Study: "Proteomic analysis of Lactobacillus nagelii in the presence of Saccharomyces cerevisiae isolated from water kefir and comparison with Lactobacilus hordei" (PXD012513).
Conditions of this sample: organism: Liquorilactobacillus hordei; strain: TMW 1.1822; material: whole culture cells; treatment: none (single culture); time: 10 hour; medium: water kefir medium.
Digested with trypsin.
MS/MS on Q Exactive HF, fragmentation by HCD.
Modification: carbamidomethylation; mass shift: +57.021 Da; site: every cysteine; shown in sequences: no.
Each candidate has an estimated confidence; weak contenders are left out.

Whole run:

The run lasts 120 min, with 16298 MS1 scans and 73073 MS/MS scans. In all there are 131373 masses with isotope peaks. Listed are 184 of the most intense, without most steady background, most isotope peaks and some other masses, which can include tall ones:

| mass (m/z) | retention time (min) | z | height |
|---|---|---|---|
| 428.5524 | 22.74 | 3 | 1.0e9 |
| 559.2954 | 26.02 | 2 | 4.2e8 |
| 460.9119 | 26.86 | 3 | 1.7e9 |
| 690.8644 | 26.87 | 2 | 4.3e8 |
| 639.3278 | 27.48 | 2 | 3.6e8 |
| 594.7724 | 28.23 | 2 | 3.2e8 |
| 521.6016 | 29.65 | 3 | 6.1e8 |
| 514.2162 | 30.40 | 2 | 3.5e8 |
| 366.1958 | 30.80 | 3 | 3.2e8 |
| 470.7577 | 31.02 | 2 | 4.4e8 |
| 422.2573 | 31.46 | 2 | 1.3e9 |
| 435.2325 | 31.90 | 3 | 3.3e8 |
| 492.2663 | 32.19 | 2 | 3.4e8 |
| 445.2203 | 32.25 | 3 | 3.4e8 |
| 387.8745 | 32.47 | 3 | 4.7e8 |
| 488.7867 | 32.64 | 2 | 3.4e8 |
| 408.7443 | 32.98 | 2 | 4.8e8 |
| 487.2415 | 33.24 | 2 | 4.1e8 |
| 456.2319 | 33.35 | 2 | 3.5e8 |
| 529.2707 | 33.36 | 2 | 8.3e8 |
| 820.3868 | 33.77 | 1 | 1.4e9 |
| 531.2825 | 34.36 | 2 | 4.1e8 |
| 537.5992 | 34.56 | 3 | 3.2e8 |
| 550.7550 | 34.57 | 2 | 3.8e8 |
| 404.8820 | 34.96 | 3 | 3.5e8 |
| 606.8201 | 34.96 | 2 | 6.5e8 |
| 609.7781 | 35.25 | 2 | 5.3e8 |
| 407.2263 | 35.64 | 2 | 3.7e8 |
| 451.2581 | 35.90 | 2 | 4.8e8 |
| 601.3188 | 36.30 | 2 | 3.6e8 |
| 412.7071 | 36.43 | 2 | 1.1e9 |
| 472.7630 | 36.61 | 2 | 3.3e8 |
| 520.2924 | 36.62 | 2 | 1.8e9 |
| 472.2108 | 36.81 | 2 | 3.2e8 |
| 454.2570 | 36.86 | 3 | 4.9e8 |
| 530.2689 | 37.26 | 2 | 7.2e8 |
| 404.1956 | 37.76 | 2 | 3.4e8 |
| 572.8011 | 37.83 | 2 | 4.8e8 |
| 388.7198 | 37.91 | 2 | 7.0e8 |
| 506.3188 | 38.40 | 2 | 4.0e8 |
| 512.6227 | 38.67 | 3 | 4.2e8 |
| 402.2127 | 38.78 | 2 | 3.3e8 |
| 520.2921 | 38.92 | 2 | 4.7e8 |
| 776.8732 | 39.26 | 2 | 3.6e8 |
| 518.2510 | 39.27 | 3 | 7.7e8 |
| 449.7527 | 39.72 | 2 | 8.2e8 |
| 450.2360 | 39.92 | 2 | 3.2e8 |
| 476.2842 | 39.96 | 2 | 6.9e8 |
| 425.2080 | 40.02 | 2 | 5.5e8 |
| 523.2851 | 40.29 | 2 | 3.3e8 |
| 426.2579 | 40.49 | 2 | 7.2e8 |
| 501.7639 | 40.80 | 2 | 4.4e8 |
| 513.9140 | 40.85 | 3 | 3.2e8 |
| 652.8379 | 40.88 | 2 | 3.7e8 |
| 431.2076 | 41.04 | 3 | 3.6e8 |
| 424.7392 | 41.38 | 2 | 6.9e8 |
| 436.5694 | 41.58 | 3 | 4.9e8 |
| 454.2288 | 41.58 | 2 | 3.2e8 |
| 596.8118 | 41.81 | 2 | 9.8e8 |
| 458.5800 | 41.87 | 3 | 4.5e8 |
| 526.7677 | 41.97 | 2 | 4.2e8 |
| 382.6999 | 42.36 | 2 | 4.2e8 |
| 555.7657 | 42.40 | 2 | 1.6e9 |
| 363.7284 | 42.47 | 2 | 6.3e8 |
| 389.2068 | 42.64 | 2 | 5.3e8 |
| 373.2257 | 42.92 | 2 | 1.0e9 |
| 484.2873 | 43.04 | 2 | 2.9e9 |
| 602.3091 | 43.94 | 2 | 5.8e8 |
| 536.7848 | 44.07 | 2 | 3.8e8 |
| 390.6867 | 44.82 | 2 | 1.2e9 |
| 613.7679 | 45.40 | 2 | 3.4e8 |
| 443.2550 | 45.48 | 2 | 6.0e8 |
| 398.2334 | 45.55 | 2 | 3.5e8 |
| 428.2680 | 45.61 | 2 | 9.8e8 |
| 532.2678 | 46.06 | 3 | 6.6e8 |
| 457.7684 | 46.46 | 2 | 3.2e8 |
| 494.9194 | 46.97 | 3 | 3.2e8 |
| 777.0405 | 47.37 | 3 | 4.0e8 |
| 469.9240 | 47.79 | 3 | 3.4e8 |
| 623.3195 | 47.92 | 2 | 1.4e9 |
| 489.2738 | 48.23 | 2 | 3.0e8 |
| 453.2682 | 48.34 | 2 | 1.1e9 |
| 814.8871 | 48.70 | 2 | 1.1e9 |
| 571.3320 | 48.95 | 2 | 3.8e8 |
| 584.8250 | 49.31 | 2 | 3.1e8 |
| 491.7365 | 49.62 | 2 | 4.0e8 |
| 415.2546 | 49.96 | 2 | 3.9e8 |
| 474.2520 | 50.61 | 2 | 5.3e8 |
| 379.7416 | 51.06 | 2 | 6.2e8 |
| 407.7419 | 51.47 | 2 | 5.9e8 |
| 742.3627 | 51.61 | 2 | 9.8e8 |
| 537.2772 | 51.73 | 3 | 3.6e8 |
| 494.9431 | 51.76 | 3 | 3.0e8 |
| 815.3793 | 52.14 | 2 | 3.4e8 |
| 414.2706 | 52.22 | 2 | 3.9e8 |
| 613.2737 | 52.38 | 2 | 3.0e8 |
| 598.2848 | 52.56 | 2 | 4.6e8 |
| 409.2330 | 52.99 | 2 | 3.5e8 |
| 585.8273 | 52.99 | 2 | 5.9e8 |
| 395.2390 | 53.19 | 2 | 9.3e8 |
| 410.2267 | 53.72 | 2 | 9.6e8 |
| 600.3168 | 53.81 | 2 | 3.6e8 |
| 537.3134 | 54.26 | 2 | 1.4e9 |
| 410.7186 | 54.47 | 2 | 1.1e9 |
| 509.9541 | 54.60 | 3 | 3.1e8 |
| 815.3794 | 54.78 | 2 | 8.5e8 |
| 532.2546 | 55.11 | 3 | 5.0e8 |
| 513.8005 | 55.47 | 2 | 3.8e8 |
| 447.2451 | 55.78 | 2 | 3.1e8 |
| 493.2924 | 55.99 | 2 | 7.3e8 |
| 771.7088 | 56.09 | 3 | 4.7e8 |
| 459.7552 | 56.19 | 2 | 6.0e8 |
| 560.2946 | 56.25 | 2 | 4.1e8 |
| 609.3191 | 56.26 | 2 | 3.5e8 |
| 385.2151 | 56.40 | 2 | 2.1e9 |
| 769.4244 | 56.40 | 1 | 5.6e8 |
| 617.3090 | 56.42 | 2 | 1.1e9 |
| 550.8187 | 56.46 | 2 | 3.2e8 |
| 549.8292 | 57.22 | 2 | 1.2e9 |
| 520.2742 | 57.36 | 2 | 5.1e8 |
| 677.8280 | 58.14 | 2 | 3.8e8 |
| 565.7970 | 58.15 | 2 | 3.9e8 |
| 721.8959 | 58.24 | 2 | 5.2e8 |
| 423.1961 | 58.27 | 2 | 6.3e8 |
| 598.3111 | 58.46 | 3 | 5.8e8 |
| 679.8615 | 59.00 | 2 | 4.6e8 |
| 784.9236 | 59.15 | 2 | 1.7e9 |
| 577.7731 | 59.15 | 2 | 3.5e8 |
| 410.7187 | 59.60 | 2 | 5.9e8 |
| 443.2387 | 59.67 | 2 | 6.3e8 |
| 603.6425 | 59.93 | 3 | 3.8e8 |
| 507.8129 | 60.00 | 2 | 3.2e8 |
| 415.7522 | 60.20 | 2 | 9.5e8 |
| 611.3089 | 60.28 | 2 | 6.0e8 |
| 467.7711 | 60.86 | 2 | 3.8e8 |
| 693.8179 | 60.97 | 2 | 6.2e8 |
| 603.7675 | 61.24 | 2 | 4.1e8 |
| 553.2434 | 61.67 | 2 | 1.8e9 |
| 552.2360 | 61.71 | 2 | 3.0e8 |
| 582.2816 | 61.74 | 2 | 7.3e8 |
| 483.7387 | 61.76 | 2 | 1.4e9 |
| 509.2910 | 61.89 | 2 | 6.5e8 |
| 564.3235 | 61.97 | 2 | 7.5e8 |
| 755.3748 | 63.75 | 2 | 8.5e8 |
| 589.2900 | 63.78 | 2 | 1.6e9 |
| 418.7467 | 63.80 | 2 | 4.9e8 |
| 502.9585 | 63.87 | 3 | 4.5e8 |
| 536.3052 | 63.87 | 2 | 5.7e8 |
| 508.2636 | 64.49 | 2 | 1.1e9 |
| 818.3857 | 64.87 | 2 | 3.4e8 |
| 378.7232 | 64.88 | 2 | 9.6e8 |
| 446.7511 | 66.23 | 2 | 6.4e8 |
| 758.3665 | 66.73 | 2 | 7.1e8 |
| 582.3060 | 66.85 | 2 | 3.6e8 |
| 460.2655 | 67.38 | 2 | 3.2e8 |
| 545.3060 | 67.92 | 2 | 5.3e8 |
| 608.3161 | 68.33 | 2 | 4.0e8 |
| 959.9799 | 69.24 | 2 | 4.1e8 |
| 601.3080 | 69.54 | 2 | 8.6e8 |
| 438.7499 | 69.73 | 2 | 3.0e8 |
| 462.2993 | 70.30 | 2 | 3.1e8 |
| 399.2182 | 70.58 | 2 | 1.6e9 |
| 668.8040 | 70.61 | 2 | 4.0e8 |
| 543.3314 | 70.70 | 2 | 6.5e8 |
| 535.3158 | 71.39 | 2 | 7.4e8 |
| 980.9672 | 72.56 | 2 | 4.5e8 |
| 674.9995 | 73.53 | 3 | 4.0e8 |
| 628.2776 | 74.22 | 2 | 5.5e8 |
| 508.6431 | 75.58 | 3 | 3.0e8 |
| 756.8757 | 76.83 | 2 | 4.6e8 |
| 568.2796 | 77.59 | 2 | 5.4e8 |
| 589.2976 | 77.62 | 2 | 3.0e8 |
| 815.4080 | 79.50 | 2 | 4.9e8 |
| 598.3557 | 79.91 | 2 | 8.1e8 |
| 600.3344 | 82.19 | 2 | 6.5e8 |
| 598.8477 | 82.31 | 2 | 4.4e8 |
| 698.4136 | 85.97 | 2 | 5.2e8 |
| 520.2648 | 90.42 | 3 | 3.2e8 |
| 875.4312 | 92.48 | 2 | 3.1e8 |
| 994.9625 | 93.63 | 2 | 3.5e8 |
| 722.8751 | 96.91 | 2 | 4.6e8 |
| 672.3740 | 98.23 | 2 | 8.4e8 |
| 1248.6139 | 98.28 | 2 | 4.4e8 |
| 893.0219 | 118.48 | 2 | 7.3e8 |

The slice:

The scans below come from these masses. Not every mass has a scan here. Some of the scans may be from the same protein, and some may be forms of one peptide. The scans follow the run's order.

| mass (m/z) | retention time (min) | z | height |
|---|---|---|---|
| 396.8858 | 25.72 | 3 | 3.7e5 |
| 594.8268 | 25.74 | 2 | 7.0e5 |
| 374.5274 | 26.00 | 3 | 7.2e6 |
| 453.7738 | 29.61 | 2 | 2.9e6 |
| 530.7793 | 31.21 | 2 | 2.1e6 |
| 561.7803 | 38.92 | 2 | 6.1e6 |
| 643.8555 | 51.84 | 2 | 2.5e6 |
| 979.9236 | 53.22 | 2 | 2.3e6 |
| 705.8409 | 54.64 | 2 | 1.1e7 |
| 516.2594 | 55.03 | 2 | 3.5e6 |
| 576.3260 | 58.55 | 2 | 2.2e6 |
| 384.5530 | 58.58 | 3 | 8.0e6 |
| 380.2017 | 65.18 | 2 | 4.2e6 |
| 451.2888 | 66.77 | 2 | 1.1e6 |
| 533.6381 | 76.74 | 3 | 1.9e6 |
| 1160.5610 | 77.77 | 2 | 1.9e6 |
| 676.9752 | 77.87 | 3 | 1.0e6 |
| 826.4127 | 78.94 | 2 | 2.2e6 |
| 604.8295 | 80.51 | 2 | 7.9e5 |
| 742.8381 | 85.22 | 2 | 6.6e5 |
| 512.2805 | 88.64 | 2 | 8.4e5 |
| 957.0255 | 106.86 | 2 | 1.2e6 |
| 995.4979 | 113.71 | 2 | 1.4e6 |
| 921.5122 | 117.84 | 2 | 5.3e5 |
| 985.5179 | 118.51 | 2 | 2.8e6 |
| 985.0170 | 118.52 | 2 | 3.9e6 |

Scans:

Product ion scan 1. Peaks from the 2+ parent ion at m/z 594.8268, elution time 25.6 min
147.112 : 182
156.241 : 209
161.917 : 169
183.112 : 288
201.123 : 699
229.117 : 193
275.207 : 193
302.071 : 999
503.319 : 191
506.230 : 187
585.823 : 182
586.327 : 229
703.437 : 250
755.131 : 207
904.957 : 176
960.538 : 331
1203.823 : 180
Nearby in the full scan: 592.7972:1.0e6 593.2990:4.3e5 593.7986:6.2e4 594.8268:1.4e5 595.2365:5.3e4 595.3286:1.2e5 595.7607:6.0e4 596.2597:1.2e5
Proposed peptide: EVEQTVVEKK (99%)
Source protein: Replication restart protein PriA (priA, A0A3S6QQV6, Liquorilactobacillus hordei)
Identified fragments:
  201.12 a2
  960.54 y8
  703.44 y6
  586.33 precursor-H2O++ isotope
  229.12 b2
  275.21 y2
  503.32 y4
  585.82 precursor-H2O++
  147.11 y1

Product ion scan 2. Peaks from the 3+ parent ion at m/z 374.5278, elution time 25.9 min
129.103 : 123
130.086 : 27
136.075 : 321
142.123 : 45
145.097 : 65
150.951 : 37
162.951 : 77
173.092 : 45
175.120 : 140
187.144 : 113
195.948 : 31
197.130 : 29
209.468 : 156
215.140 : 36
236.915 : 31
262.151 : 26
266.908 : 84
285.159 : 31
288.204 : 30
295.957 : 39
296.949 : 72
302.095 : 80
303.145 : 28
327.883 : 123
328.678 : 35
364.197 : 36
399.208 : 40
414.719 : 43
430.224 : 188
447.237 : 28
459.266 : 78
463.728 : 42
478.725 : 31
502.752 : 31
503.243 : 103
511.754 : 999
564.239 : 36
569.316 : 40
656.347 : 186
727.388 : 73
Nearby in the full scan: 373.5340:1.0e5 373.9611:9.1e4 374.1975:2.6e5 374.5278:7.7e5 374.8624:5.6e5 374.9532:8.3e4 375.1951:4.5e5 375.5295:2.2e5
Proposed peptide: VYREDGNIR (98%)
Source protein: XRE family transcriptional regulator (BSQ49_04910, A0A3Q8CXE8, Liquorilactobacillus hordei)
Identified fragments:
  511.75 y8++
  136.08 imm Y
  430.22 y7++
  175.12 y1
  503.24 y8-NH3++
  459.27 y4
  564.24 int YRED
  502.75 y8-H2O++
  288.20 y2

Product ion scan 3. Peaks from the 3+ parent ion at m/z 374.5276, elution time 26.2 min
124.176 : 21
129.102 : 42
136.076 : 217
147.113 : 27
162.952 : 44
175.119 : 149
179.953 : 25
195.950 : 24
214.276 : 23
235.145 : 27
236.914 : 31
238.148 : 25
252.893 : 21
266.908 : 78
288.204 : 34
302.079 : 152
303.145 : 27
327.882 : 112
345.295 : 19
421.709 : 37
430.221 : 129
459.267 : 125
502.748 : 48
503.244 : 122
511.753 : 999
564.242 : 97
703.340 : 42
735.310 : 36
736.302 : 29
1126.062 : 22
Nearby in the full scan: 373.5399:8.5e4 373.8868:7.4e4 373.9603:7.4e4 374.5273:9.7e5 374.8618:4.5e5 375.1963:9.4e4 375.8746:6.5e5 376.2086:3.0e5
Same precursor as scan 2 and at about the same time. Shared peaks include that scan's y1, y2, y4, y7++ and y8++.
Proposed peptide: VYREDGNIR (99%)
Source protein: XRE family transcriptional regulator (BSQ49_04910, A0A3Q8CXE8, Liquorilactobacillus hordei)
Identified fragments:
  511.75 y8++
  136.08 imm Y
  175.12 y1
  430.22 y7++
  459.27 y4
  503.24 y8-NH3++
  564.24 int YRED
  502.75 y8-H2O++
  703.34 y6
  421.71 y7-NH3++
  288.20 y2
  235.15 a2

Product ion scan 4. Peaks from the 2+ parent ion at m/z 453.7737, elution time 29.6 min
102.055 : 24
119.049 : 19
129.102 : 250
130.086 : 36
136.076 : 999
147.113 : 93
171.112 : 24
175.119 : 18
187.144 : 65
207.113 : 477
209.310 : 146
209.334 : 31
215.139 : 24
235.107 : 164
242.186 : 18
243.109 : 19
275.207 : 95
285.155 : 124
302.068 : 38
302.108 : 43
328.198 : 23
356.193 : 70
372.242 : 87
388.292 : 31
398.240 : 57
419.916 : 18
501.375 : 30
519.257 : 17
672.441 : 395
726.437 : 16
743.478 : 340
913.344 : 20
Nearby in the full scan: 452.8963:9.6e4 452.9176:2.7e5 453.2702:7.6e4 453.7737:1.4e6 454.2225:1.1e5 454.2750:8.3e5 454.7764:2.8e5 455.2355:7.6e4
Proposed peptide: YAGNIIKK (99%)
Source protein: XRE family transcriptional regulator (BSQ49_04910, A0A3Q8CXE8, Liquorilactobacillus hordei)
Identified fragments:
  136.08 imm Y
  207.11 a2
  672.44 y6
  743.48 y7
  129.10 y1-H2O
  235.11 b2
  285.16 int GNI
  275.21 y2
  147.11 y1
  372.24 y7++
  356.19 int AGNI
  398.24 int GNII
  130.09 y1-NH3
  388.29 y3
  501.38 y4
  243.11 int AGN
  242.19 int IK
  519.26 b5

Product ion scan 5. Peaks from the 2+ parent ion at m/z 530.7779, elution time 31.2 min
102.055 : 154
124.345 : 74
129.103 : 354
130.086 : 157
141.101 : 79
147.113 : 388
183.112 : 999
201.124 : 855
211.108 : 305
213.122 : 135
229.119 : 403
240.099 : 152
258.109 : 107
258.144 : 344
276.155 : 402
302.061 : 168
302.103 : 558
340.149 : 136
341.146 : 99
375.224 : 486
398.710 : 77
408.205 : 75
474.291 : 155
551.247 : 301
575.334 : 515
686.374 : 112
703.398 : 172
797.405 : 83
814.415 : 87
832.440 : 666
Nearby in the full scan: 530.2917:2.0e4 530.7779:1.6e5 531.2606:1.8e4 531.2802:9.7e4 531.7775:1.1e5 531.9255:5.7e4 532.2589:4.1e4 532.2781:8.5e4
Compared with scan 1, this peptide measures about 128.10 Da lighter. Shared peaks include that scan's b2 and y1. Moved by the same mass: that scan's y4 to 375.22 (y3 here), y6 to 575.33 (y5 here), y8 to 832.44 (y7 here).
Proposed peptide: EVEQTVVEK (99%)
Source protein: Replication restart protein PriA (priA, A0A3S6QQV6, Liquorilactobacillus hordei)
Identified fragments:
  201.12 a2
  832.44 y7
  575.33 y5
  375.22 y3
  229.12 b2
  276.16 y2
  147.11 y1
  129.10 y1-H2O
  258.14 y2-H2O
  211.11 b2-H2O
  703.40 y6
  130.09 y1-NH3
  474.29 y4
  102.06 a1
  240.10 int EQ-H2O
  340.15 b3-H2O
  686.37 y6-NH3
  258.11 int EQ

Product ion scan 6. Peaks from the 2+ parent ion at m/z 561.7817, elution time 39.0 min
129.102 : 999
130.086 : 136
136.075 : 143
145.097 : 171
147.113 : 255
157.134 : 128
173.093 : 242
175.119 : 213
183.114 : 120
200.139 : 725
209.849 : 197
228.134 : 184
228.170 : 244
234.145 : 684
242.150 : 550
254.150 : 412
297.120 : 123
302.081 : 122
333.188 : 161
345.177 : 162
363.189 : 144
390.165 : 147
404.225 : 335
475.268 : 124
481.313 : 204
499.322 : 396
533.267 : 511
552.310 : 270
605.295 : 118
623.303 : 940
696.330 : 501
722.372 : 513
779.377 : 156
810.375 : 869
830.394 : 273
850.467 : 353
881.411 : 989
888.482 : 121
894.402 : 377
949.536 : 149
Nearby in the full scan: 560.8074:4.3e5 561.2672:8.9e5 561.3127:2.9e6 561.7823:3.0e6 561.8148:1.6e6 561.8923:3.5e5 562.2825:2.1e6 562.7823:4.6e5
Proposed peptide: GAIANYEAGTR (99%)
Source protein: XRE family transcriptional regulator (BSQ49_04910, A0A3Q8CXE8, Liquorilactobacillus hordei)
Identified fragments:
  881.41 y8
  810.38 y7
  242.15 b3
  533.27 y5
  696.33 y6
  404.23 y4
  175.12 y1
  333.19 y3
  136.08 imm Y

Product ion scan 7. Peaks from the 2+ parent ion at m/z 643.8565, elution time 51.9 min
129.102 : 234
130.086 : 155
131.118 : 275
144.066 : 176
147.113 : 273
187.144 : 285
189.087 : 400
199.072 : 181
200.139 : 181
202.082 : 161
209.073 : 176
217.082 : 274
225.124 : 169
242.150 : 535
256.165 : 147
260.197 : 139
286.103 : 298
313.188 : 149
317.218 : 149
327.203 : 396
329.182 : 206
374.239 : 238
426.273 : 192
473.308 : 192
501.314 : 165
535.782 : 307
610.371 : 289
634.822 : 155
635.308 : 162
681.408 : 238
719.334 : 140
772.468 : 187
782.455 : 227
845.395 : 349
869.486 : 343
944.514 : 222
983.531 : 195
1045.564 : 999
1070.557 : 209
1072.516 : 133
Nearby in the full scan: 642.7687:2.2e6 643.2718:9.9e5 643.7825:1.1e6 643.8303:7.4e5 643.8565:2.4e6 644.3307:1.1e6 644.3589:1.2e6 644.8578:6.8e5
Proposed peptide: IQTGDATVVVGAR (90%)
Source protein: Replication restart protein PriA (priA, A0A3S6QQV6, Liquorilactobacillus hordei)
Identified fragments:
  1045.56 y11
  242.15 b2
  327.20 int VVGA
  869.49 y9-H2O
  944.51 y10
  772.47 y8
  225.12 b2-NH3
  501.31 y5
  256.17 int VVG

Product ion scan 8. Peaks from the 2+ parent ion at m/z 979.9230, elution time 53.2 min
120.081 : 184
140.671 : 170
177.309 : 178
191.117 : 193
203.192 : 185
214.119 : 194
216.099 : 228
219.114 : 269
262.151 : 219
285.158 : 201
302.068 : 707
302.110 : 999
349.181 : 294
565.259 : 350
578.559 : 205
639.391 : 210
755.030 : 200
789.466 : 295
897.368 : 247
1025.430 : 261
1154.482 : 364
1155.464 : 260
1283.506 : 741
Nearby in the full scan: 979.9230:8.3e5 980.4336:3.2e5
Proposed peptide: FAESQLEEQNSMSESSR (99%)
Source protein: XRE family transcriptional regulator (BSQ49_04910, A0A3Q8CXE8, Liquorilactobacillus hordei)
Identified fragments:
  1283.51 y11
  1154.48 y10
  565.26 y5
  349.18 y3
  219.11 b2
  1025.43 y9
  897.37 y8
  216.10 int SQ
  262.15 y2
  191.12 a2
  120.08 imm F

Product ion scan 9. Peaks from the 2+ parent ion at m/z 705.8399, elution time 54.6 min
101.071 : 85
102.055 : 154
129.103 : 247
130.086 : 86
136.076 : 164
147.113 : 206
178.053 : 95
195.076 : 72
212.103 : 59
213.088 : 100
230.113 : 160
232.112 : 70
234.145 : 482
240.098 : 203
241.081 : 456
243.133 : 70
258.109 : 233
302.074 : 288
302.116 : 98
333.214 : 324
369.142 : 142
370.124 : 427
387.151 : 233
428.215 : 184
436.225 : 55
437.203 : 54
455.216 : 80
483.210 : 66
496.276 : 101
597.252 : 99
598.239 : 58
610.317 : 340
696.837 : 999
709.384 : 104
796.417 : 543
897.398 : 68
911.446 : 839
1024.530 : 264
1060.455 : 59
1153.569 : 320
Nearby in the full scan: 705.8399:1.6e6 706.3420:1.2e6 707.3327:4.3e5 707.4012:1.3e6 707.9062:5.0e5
Proposed peptide: QEELDSVNYVSK (99%)
Source protein: 2-dehydropantoate 2-reductase (BSQ49_00625, A0A3Q8CWU7, Liquorilactobacillus hordei)
Identified fragments:
  696.84 precursor-H2O++
  911.45 y8
  796.42 y7
  234.15 y2
  241.08 b2-NH3
  370.12 b3-NH3
  610.32 y5
  333.21 y3
  1153.57 y10
  1024.53 y9
  129.10 y1-H2O
  258.11 b2
  387.15 b3
  147.11 y1
  240.10 b2-H2O
  136.08 imm Y
  230.11 a2
  102.06 imm E
  369.14 b3-H2O
  709.38 y6
  496.28 y4
  597.25 b5-H2O
  130.09 y1-NH3
  101.07 a1
  243.13 int EL
  897.40 b8-H2O
  483.21 b4-NH3
  1060.46 b9-H2O
  598.24 b5-NH3

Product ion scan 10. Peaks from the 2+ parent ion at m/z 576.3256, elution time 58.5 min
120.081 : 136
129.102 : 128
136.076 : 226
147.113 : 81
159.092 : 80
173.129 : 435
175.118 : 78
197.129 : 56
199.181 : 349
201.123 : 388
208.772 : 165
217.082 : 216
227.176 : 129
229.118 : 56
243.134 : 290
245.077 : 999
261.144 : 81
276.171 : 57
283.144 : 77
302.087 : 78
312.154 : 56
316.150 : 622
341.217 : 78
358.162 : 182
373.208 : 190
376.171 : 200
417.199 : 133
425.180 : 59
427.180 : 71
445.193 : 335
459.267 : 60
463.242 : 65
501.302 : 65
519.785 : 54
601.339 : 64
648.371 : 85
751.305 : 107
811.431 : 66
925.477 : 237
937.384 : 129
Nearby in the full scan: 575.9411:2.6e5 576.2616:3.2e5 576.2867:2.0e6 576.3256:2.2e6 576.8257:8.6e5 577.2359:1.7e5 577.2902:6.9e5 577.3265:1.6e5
Proposed peptide: LLNYFKPEK (99%)
Source protein: 2-dehydropantoate 2-reductase (BSQ49_00625, A0A3Q8CWU7, Liquorilactobacillus hordei)
Identified fragments:
  199.18 a2
  925.48 y7
  136.08 imm Y
  373.21 y3
  120.08 imm F
  227.18 b2
  129.10 y1-H2O
  648.37 y5
  147.11 y1
  341.22 b3
  811.43 y6
  501.30 y4
  463.24 y7++
  425.18 int NYF
  519.79 y8++

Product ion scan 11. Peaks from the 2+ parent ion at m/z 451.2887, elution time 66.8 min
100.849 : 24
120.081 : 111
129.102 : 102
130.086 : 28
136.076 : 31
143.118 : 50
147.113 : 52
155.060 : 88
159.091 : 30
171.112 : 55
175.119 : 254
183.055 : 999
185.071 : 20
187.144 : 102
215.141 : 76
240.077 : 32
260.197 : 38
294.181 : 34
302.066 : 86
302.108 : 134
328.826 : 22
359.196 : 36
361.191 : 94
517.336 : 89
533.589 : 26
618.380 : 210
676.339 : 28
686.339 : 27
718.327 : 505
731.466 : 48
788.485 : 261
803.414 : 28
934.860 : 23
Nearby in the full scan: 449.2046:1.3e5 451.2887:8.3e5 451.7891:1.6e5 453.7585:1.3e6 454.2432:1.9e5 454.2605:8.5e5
Proposed peptide: LGITSAVIK (99%)
Source protein: Replication restart protein PriA (priA, A0A3S6QQV6, Liquorilactobacillus hordei)
Identified fragments:
  788.49 y8
  618.38 y6
  129.10 y1-H2O
  517.34 y5
  171.11 b2
  147.11 y1
  143.12 a2
  731.47 y7
  260.20 y2
  130.09 y1-NH3

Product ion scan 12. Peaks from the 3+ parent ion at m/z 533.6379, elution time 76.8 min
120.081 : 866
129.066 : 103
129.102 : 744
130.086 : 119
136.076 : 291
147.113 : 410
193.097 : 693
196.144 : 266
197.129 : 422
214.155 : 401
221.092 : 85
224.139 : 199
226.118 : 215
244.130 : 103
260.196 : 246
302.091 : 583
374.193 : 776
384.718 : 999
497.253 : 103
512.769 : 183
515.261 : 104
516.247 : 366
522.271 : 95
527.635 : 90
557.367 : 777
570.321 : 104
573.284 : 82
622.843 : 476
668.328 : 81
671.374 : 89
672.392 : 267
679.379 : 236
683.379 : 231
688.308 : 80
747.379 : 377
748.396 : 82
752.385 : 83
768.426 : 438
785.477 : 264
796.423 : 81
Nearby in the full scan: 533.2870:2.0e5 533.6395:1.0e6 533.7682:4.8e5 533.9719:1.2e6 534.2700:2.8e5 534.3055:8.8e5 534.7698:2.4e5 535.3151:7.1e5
Proposed peptide: QILSEDKIDPSLLK (99%)
Source protein: Replication restart protein PriA (priA, A0A3S6QQV6, Liquorilactobacillus hordei)
Identified fragments:
  557.37 y5
  129.10 y1-H2O
  622.84 y11++
  147.11 y1
  214.16 a2
  672.39 y6
  785.48 y7
  260.20 y2
  679.38 y12++
  224.14 b2-H2O
  512.77 b9-H2O++
  130.09 y1-NH3
  570.32 y10-H2O++
  527.64 precursor-H2O+++
  668.33 b6-H2O
  796.42 b7-H2O

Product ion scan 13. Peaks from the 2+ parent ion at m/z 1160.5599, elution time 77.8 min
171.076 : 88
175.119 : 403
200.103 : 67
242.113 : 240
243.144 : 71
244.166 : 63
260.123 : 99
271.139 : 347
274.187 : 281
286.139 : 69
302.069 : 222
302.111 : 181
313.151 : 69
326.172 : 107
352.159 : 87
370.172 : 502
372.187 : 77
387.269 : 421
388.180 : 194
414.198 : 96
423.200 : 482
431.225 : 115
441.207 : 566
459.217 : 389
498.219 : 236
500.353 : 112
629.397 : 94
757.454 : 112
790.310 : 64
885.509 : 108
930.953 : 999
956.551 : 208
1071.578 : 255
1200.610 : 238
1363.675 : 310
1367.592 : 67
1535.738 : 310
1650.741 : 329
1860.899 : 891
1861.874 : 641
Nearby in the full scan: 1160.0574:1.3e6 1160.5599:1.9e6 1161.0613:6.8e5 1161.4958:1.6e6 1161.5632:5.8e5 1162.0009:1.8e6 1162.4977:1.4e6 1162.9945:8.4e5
Proposed peptide: STAAGAPIDGDYEDAQQEIIVR at M+1 (99%)
Source protein: XRE family transcriptional regulator (BSQ49_04910, A0A3Q8CXE8, Liquorilactobacillus hordei)
Identified fragments:
  930.95 y16++
  1860.90 y16
  441.21 b6-H2O
  370.17 b5-H2O
  387.27 y3
  175.12 y1
  459.22 b6
  271.14 int AAGA
  1650.74 y14
  1363.68 y11
  1535.74 y13
  274.19 y2
  1071.58 y9
  242.11 b3-H2O
  1200.61 y10
  498.22 int PIDGD
  956.55 y8
  388.18 b5
  431.23 a6
  757.45 y6
  500.35 y4
  885.51 y7
  326.17 int PID
  260.12 b3
  629.40 y5
  171.08 b2-H2O
  286.14 int IDG
  313.15 b4-H2O
  200.10 int AQ

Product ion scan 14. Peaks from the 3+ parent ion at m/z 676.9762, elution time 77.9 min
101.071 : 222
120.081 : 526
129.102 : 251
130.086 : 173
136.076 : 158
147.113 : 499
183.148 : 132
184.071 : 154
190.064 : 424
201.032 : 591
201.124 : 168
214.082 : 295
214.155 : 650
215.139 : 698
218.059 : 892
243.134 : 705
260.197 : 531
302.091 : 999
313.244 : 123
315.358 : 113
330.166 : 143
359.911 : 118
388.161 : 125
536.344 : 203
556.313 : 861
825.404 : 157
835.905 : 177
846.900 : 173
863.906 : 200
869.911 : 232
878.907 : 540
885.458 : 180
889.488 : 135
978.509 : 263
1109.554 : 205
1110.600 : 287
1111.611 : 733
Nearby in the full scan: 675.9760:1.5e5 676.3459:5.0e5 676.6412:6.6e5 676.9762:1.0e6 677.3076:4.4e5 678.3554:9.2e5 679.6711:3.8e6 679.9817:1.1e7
Proposed peptide: unassigned

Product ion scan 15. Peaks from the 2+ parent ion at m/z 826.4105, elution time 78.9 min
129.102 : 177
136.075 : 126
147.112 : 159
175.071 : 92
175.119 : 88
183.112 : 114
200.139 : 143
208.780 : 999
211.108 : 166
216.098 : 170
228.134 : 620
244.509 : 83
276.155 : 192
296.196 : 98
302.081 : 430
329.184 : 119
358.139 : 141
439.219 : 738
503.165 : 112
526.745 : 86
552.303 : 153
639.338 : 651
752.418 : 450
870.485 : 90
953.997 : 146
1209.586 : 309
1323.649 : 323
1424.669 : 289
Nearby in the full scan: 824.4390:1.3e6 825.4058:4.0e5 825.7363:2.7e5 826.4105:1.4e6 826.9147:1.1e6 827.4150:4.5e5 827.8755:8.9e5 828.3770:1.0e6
Proposed peptide: INTNDDNIISIYEK (99%)
Source protein: XRE family transcriptional regulator (BSQ49_04910, A0A3Q8CXE8, Liquorilactobacillus hordei)
Identified fragments:
  439.22 y3
  639.34 y5
  228.13 b2
  752.42 y6
  1323.65 y11
  1209.59 y10
  276.16 y2
  129.10 y1-H2O
  216.10 int NT
  211.11 b2-NH3
  147.11 y1
  552.30 y4
  200.14 a2
  136.08 imm Y
  329.18 b3

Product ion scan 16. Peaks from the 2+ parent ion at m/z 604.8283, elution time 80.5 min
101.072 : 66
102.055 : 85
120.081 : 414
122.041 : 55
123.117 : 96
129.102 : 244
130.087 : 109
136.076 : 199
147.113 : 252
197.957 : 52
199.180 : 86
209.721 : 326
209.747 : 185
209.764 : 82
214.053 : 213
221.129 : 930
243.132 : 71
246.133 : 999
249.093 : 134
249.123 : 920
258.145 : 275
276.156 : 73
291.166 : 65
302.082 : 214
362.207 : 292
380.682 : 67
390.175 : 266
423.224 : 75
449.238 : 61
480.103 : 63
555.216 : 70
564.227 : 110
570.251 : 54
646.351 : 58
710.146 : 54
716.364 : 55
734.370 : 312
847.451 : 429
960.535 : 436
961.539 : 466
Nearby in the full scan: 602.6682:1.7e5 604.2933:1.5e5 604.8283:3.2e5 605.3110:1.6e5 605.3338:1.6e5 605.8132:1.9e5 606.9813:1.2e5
Proposed peptide: TFLLEGVTGSGK (99%)
Source protein: Replication restart protein PriA (priA, A0A3S6QQV6, Liquorilactobacillus hordei)
Identified fragments:
  221.13 a2
  249.12 b2
  961.54 y10 isotope
  960.54 y10
  847.45 y9
  120.08 imm F
  734.37 y8
  362.21 b3
  258.15 int GVT
  147.11 y1
  129.10 y1-H2O
  130.09 y1-NH3
  102.06 imm E
  243.13 int LE
  291.17 y3
  449.24 y5
  716.36 y8-H2O

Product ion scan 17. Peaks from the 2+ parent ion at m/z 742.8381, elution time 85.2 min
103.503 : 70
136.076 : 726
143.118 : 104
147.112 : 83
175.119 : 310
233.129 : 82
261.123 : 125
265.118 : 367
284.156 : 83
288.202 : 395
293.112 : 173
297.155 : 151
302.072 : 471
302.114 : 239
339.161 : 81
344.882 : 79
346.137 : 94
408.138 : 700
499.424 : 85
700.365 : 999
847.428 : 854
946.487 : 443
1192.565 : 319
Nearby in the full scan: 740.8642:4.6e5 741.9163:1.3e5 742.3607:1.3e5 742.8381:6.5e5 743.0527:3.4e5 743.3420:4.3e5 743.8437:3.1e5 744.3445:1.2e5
Proposed peptide: YEDMVFPAEDIR (99%)
Source protein: XRE family transcriptional regulator (BSQ49_04910, A0A3Q8CXE8, Liquorilactobacillus hordei)
Identified fragments:
  700.37 y6
  847.43 y7
  136.08 imm Y
  408.14 b3
  946.49 y8
  288.20 y2
  265.12 a2
  1192.57 y10
  175.12 y1
  293.11 b2

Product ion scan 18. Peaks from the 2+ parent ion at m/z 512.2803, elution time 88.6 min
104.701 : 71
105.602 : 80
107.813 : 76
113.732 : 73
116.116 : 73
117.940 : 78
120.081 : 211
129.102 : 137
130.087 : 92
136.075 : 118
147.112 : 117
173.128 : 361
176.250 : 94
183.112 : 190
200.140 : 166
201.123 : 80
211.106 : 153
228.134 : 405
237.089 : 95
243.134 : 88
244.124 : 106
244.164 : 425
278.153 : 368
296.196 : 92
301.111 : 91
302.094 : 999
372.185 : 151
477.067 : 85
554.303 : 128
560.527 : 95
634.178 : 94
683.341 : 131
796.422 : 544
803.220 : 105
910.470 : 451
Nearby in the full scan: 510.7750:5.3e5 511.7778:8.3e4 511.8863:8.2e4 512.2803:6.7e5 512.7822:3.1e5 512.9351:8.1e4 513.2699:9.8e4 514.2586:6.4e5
Proposed peptide: INLEYLMK (99%)
Source protein: Replication restart protein PriA (priA, A0A3S6QQV6, Liquorilactobacillus hordei)
Identified fragments:
  796.42 y6
  910.47 y7
  228.13 b2
  278.15 y2
  200.14 a2
  211.11 b2-NH3
  129.10 y1-H2O
  683.34 y5
  554.30 y4
  136.08 imm Y
  147.11 y1
  130.09 y1-NH3
  243.13 int LE

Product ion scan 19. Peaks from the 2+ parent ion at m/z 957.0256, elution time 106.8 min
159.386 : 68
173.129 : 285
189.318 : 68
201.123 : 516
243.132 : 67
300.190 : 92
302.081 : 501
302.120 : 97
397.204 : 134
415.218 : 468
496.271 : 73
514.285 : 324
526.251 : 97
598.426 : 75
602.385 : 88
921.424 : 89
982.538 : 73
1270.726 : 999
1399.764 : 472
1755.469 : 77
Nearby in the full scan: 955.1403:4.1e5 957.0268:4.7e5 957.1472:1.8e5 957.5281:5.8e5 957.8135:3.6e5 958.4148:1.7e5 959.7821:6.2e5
Proposed peptide: SLVDVEPVLTEESIALAK (90%)
Source protein: Replication restart protein PriA (priA, A0A3S6QQV6, Liquorilactobacillus hordei)
Identified fragments:
  1270.73 y12
  201.12 b2
  1399.76 y13
  415.22 b4
  514.29 b5
  173.13 a2
  397.20 b4-H2O
  300.19 b3
  602.39 y6
  496.27 b5-H2O

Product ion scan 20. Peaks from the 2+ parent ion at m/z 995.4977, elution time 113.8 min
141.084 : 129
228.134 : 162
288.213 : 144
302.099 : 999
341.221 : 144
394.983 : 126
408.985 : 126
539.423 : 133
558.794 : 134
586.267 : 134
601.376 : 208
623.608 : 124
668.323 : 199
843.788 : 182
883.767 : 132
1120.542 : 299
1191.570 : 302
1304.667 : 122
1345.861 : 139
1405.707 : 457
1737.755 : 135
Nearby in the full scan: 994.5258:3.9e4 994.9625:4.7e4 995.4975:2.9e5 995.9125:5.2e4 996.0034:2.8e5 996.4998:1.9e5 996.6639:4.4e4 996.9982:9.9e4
Proposed peptide: GADEVITIAGDSMEPLLMK (90%)
Source protein: XRE family transcriptional regulator (BSQ49_04910, A0A3Q8CXE8, Liquorilactobacillus hordei)
Identified fragments:
  1405.71 y13
  1191.57 y11
  1120.54 y10
  601.38 y5
  668.32 b7-H2O
  1304.67 y12

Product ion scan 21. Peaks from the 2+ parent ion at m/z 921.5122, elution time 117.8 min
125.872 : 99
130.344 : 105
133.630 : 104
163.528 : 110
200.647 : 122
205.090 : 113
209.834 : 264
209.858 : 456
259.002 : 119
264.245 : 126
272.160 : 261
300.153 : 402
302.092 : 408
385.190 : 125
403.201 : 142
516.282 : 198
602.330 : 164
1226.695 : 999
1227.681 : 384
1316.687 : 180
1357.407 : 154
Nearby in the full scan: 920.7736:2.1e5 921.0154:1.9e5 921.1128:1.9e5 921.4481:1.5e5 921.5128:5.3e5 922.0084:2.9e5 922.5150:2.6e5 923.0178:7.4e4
Proposed peptide: SALMLVPEIALTPQMVK at M+1 (90%)
Source protein: Replication restart protein PriA (priA, A0A3S6QQV6, Liquorilactobacillus hordei)
Identified fragments:
  272.16 b3
  516.28 b5
  602.33 y5
  403.20 b4
  385.19 b4-H2O

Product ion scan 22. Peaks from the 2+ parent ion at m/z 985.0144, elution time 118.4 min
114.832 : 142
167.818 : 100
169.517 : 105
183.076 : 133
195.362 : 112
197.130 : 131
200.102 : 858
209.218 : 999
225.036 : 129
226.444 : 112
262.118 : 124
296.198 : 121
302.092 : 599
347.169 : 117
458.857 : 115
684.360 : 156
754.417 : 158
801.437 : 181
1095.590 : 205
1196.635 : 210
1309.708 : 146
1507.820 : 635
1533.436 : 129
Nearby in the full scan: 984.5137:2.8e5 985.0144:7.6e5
Proposed peptide: AQFNPTLTTNFLGTLMAK at M+1 (85%)
Source protein: 2-dehydropantoate 2-reductase (BSQ49_00625, A0A3Q8CWU7, Liquorilactobacillus hordei)
Identified fragments:
  200.10 b2
  1507.82 y14
  1196.64 y11
  1095.59 y10
  754.42 y14++
  1309.71 y12
  183.08 b2-NH3
  262.12 int FN
  347.17 b3

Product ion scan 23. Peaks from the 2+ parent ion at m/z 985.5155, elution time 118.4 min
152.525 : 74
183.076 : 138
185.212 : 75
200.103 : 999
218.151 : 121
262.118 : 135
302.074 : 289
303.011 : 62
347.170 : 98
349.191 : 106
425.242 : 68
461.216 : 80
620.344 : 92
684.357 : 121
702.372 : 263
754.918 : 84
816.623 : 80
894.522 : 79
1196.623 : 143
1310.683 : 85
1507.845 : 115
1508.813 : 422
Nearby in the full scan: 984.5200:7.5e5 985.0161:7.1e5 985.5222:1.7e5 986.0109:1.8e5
Proposed peptide: AQFNPTLTTNFLGTLMAK at M+2 (65%); alternatively AQFNPTLTTN[Deamidated]FLGTLMAK at M+1 (20%)
Source protein: 2-dehydropantoate 2-reductase (BSQ49_00625, A0A3Q8CWU7, Liquorilactobacillus hordei)
Identified fragments, taking the likeliest candidate:
  200.10 b2
  1196.62 y11
  183.08 b2-NH3
  262.12 int FN
  218.15 y2
  349.19 y3
  347.17 b3
  620.34 y6
  461.22 b4

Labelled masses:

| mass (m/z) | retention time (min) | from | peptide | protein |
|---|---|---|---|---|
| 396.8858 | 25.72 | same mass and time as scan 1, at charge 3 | EVEQTVVEKK | priA |
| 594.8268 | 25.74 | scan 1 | EVEQTVVEKK | priA |
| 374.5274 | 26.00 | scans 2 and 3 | VYREDGNIR | XRE family transcriptional regulator (A0A3Q8CXE8) |
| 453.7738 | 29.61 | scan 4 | YAGNIIKK | XRE family transcriptional regulator (A0A3Q8CXE8) |
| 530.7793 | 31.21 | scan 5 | EVEQTVVEK | priA |
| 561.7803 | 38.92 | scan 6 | GAIANYEAGTR | XRE family transcriptional regulator (A0A3Q8CXE8) |
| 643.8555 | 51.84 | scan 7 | IQTGDATVVVGAR | priA |
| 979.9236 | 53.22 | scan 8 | FAESQLEEQNSMSESSR | XRE family transcriptional regulator (A0A3Q8CXE8) |
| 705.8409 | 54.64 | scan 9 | QEELDSVNYVSK | 2-dehydropantoate 2-reductase (A0A3Q8CWU7) |
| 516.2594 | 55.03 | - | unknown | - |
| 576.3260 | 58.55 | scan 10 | LLNYFKPEK | 2-dehydropantoate 2-reductase (A0A3Q8CWU7) |
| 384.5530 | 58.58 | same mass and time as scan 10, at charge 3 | LLNYFKPEK | 2-dehydropantoate 2-reductase (A0A3Q8CWU7) |
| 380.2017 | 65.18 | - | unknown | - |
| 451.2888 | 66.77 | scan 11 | LGITSAVIK | priA |
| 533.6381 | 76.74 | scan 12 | QILSEDKIDPSLLK | priA |
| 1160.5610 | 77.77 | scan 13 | STAAGAPIDGDYEDAQQEIIVR at M+1 | XRE family transcriptional regulator (A0A3Q8CXE8) |
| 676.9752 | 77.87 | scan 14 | unknown | - |
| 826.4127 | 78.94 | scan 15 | INTNDDNIISIYEK | XRE family transcriptional regulator (A0A3Q8CXE8) |
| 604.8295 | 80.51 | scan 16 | TFLLEGVTGSGK | priA |
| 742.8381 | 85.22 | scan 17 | YEDMVFPAEDIR | XRE family transcriptional regulator (A0A3Q8CXE8) |
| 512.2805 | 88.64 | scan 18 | INLEYLMK | priA |
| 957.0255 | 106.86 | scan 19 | SLVDVEPVLTEESIALAK | priA |
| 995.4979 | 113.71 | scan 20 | GADEVITIAGDSMEPLLMK | XRE family transcriptional regulator (A0A3Q8CXE8) |
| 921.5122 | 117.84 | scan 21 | SALMLVPEIALTPQMVK at M+1 | priA |
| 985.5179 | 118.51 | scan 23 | AQFNPTLTTNFLGTLMAK at M+2 (uncertain) | 2-dehydropantoate 2-reductase (A0A3Q8CWU7) |
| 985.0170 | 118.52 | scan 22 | AQFNPTLTTNFLGTLMAK at M+1 | 2-dehydropantoate 2-reductase (A0A3Q8CWU7) |

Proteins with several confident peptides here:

- Scans 1, 5, 7, 11, 12, 16, 18, 19 and 21: 9 peptides of Replication restart protein PriA (priA, A0A3S6QQV6, Liquorilactobacillus hordei). These scans cover residues 58-75, 126-139, 150-157, 205-223, 278-289, 306-322 and 351-363 of its 793 residues.
- Scans 2, 3, 4, 6, 8, 13, 15, 17 and 20: 8 peptides of XRE family transcriptional regulator (BSQ49_04910, A0A3Q8CXE8, Liquorilactobacillus hordei). These scans cover residues 6-13, 34-44, 69-82, 94-110, 118-139, 145-163, 196-204 and 212-223 of its 234 residues.
- Scans 9, 10, 22 and 23: 3 peptides of 2-dehydropantoate 2-reductase (BSQ49_00625, A0A3Q8CWU7, Liquorilactobacillus hordei). These scans cover residues 113-121, 173-190 and 244-255 of its 314 residues.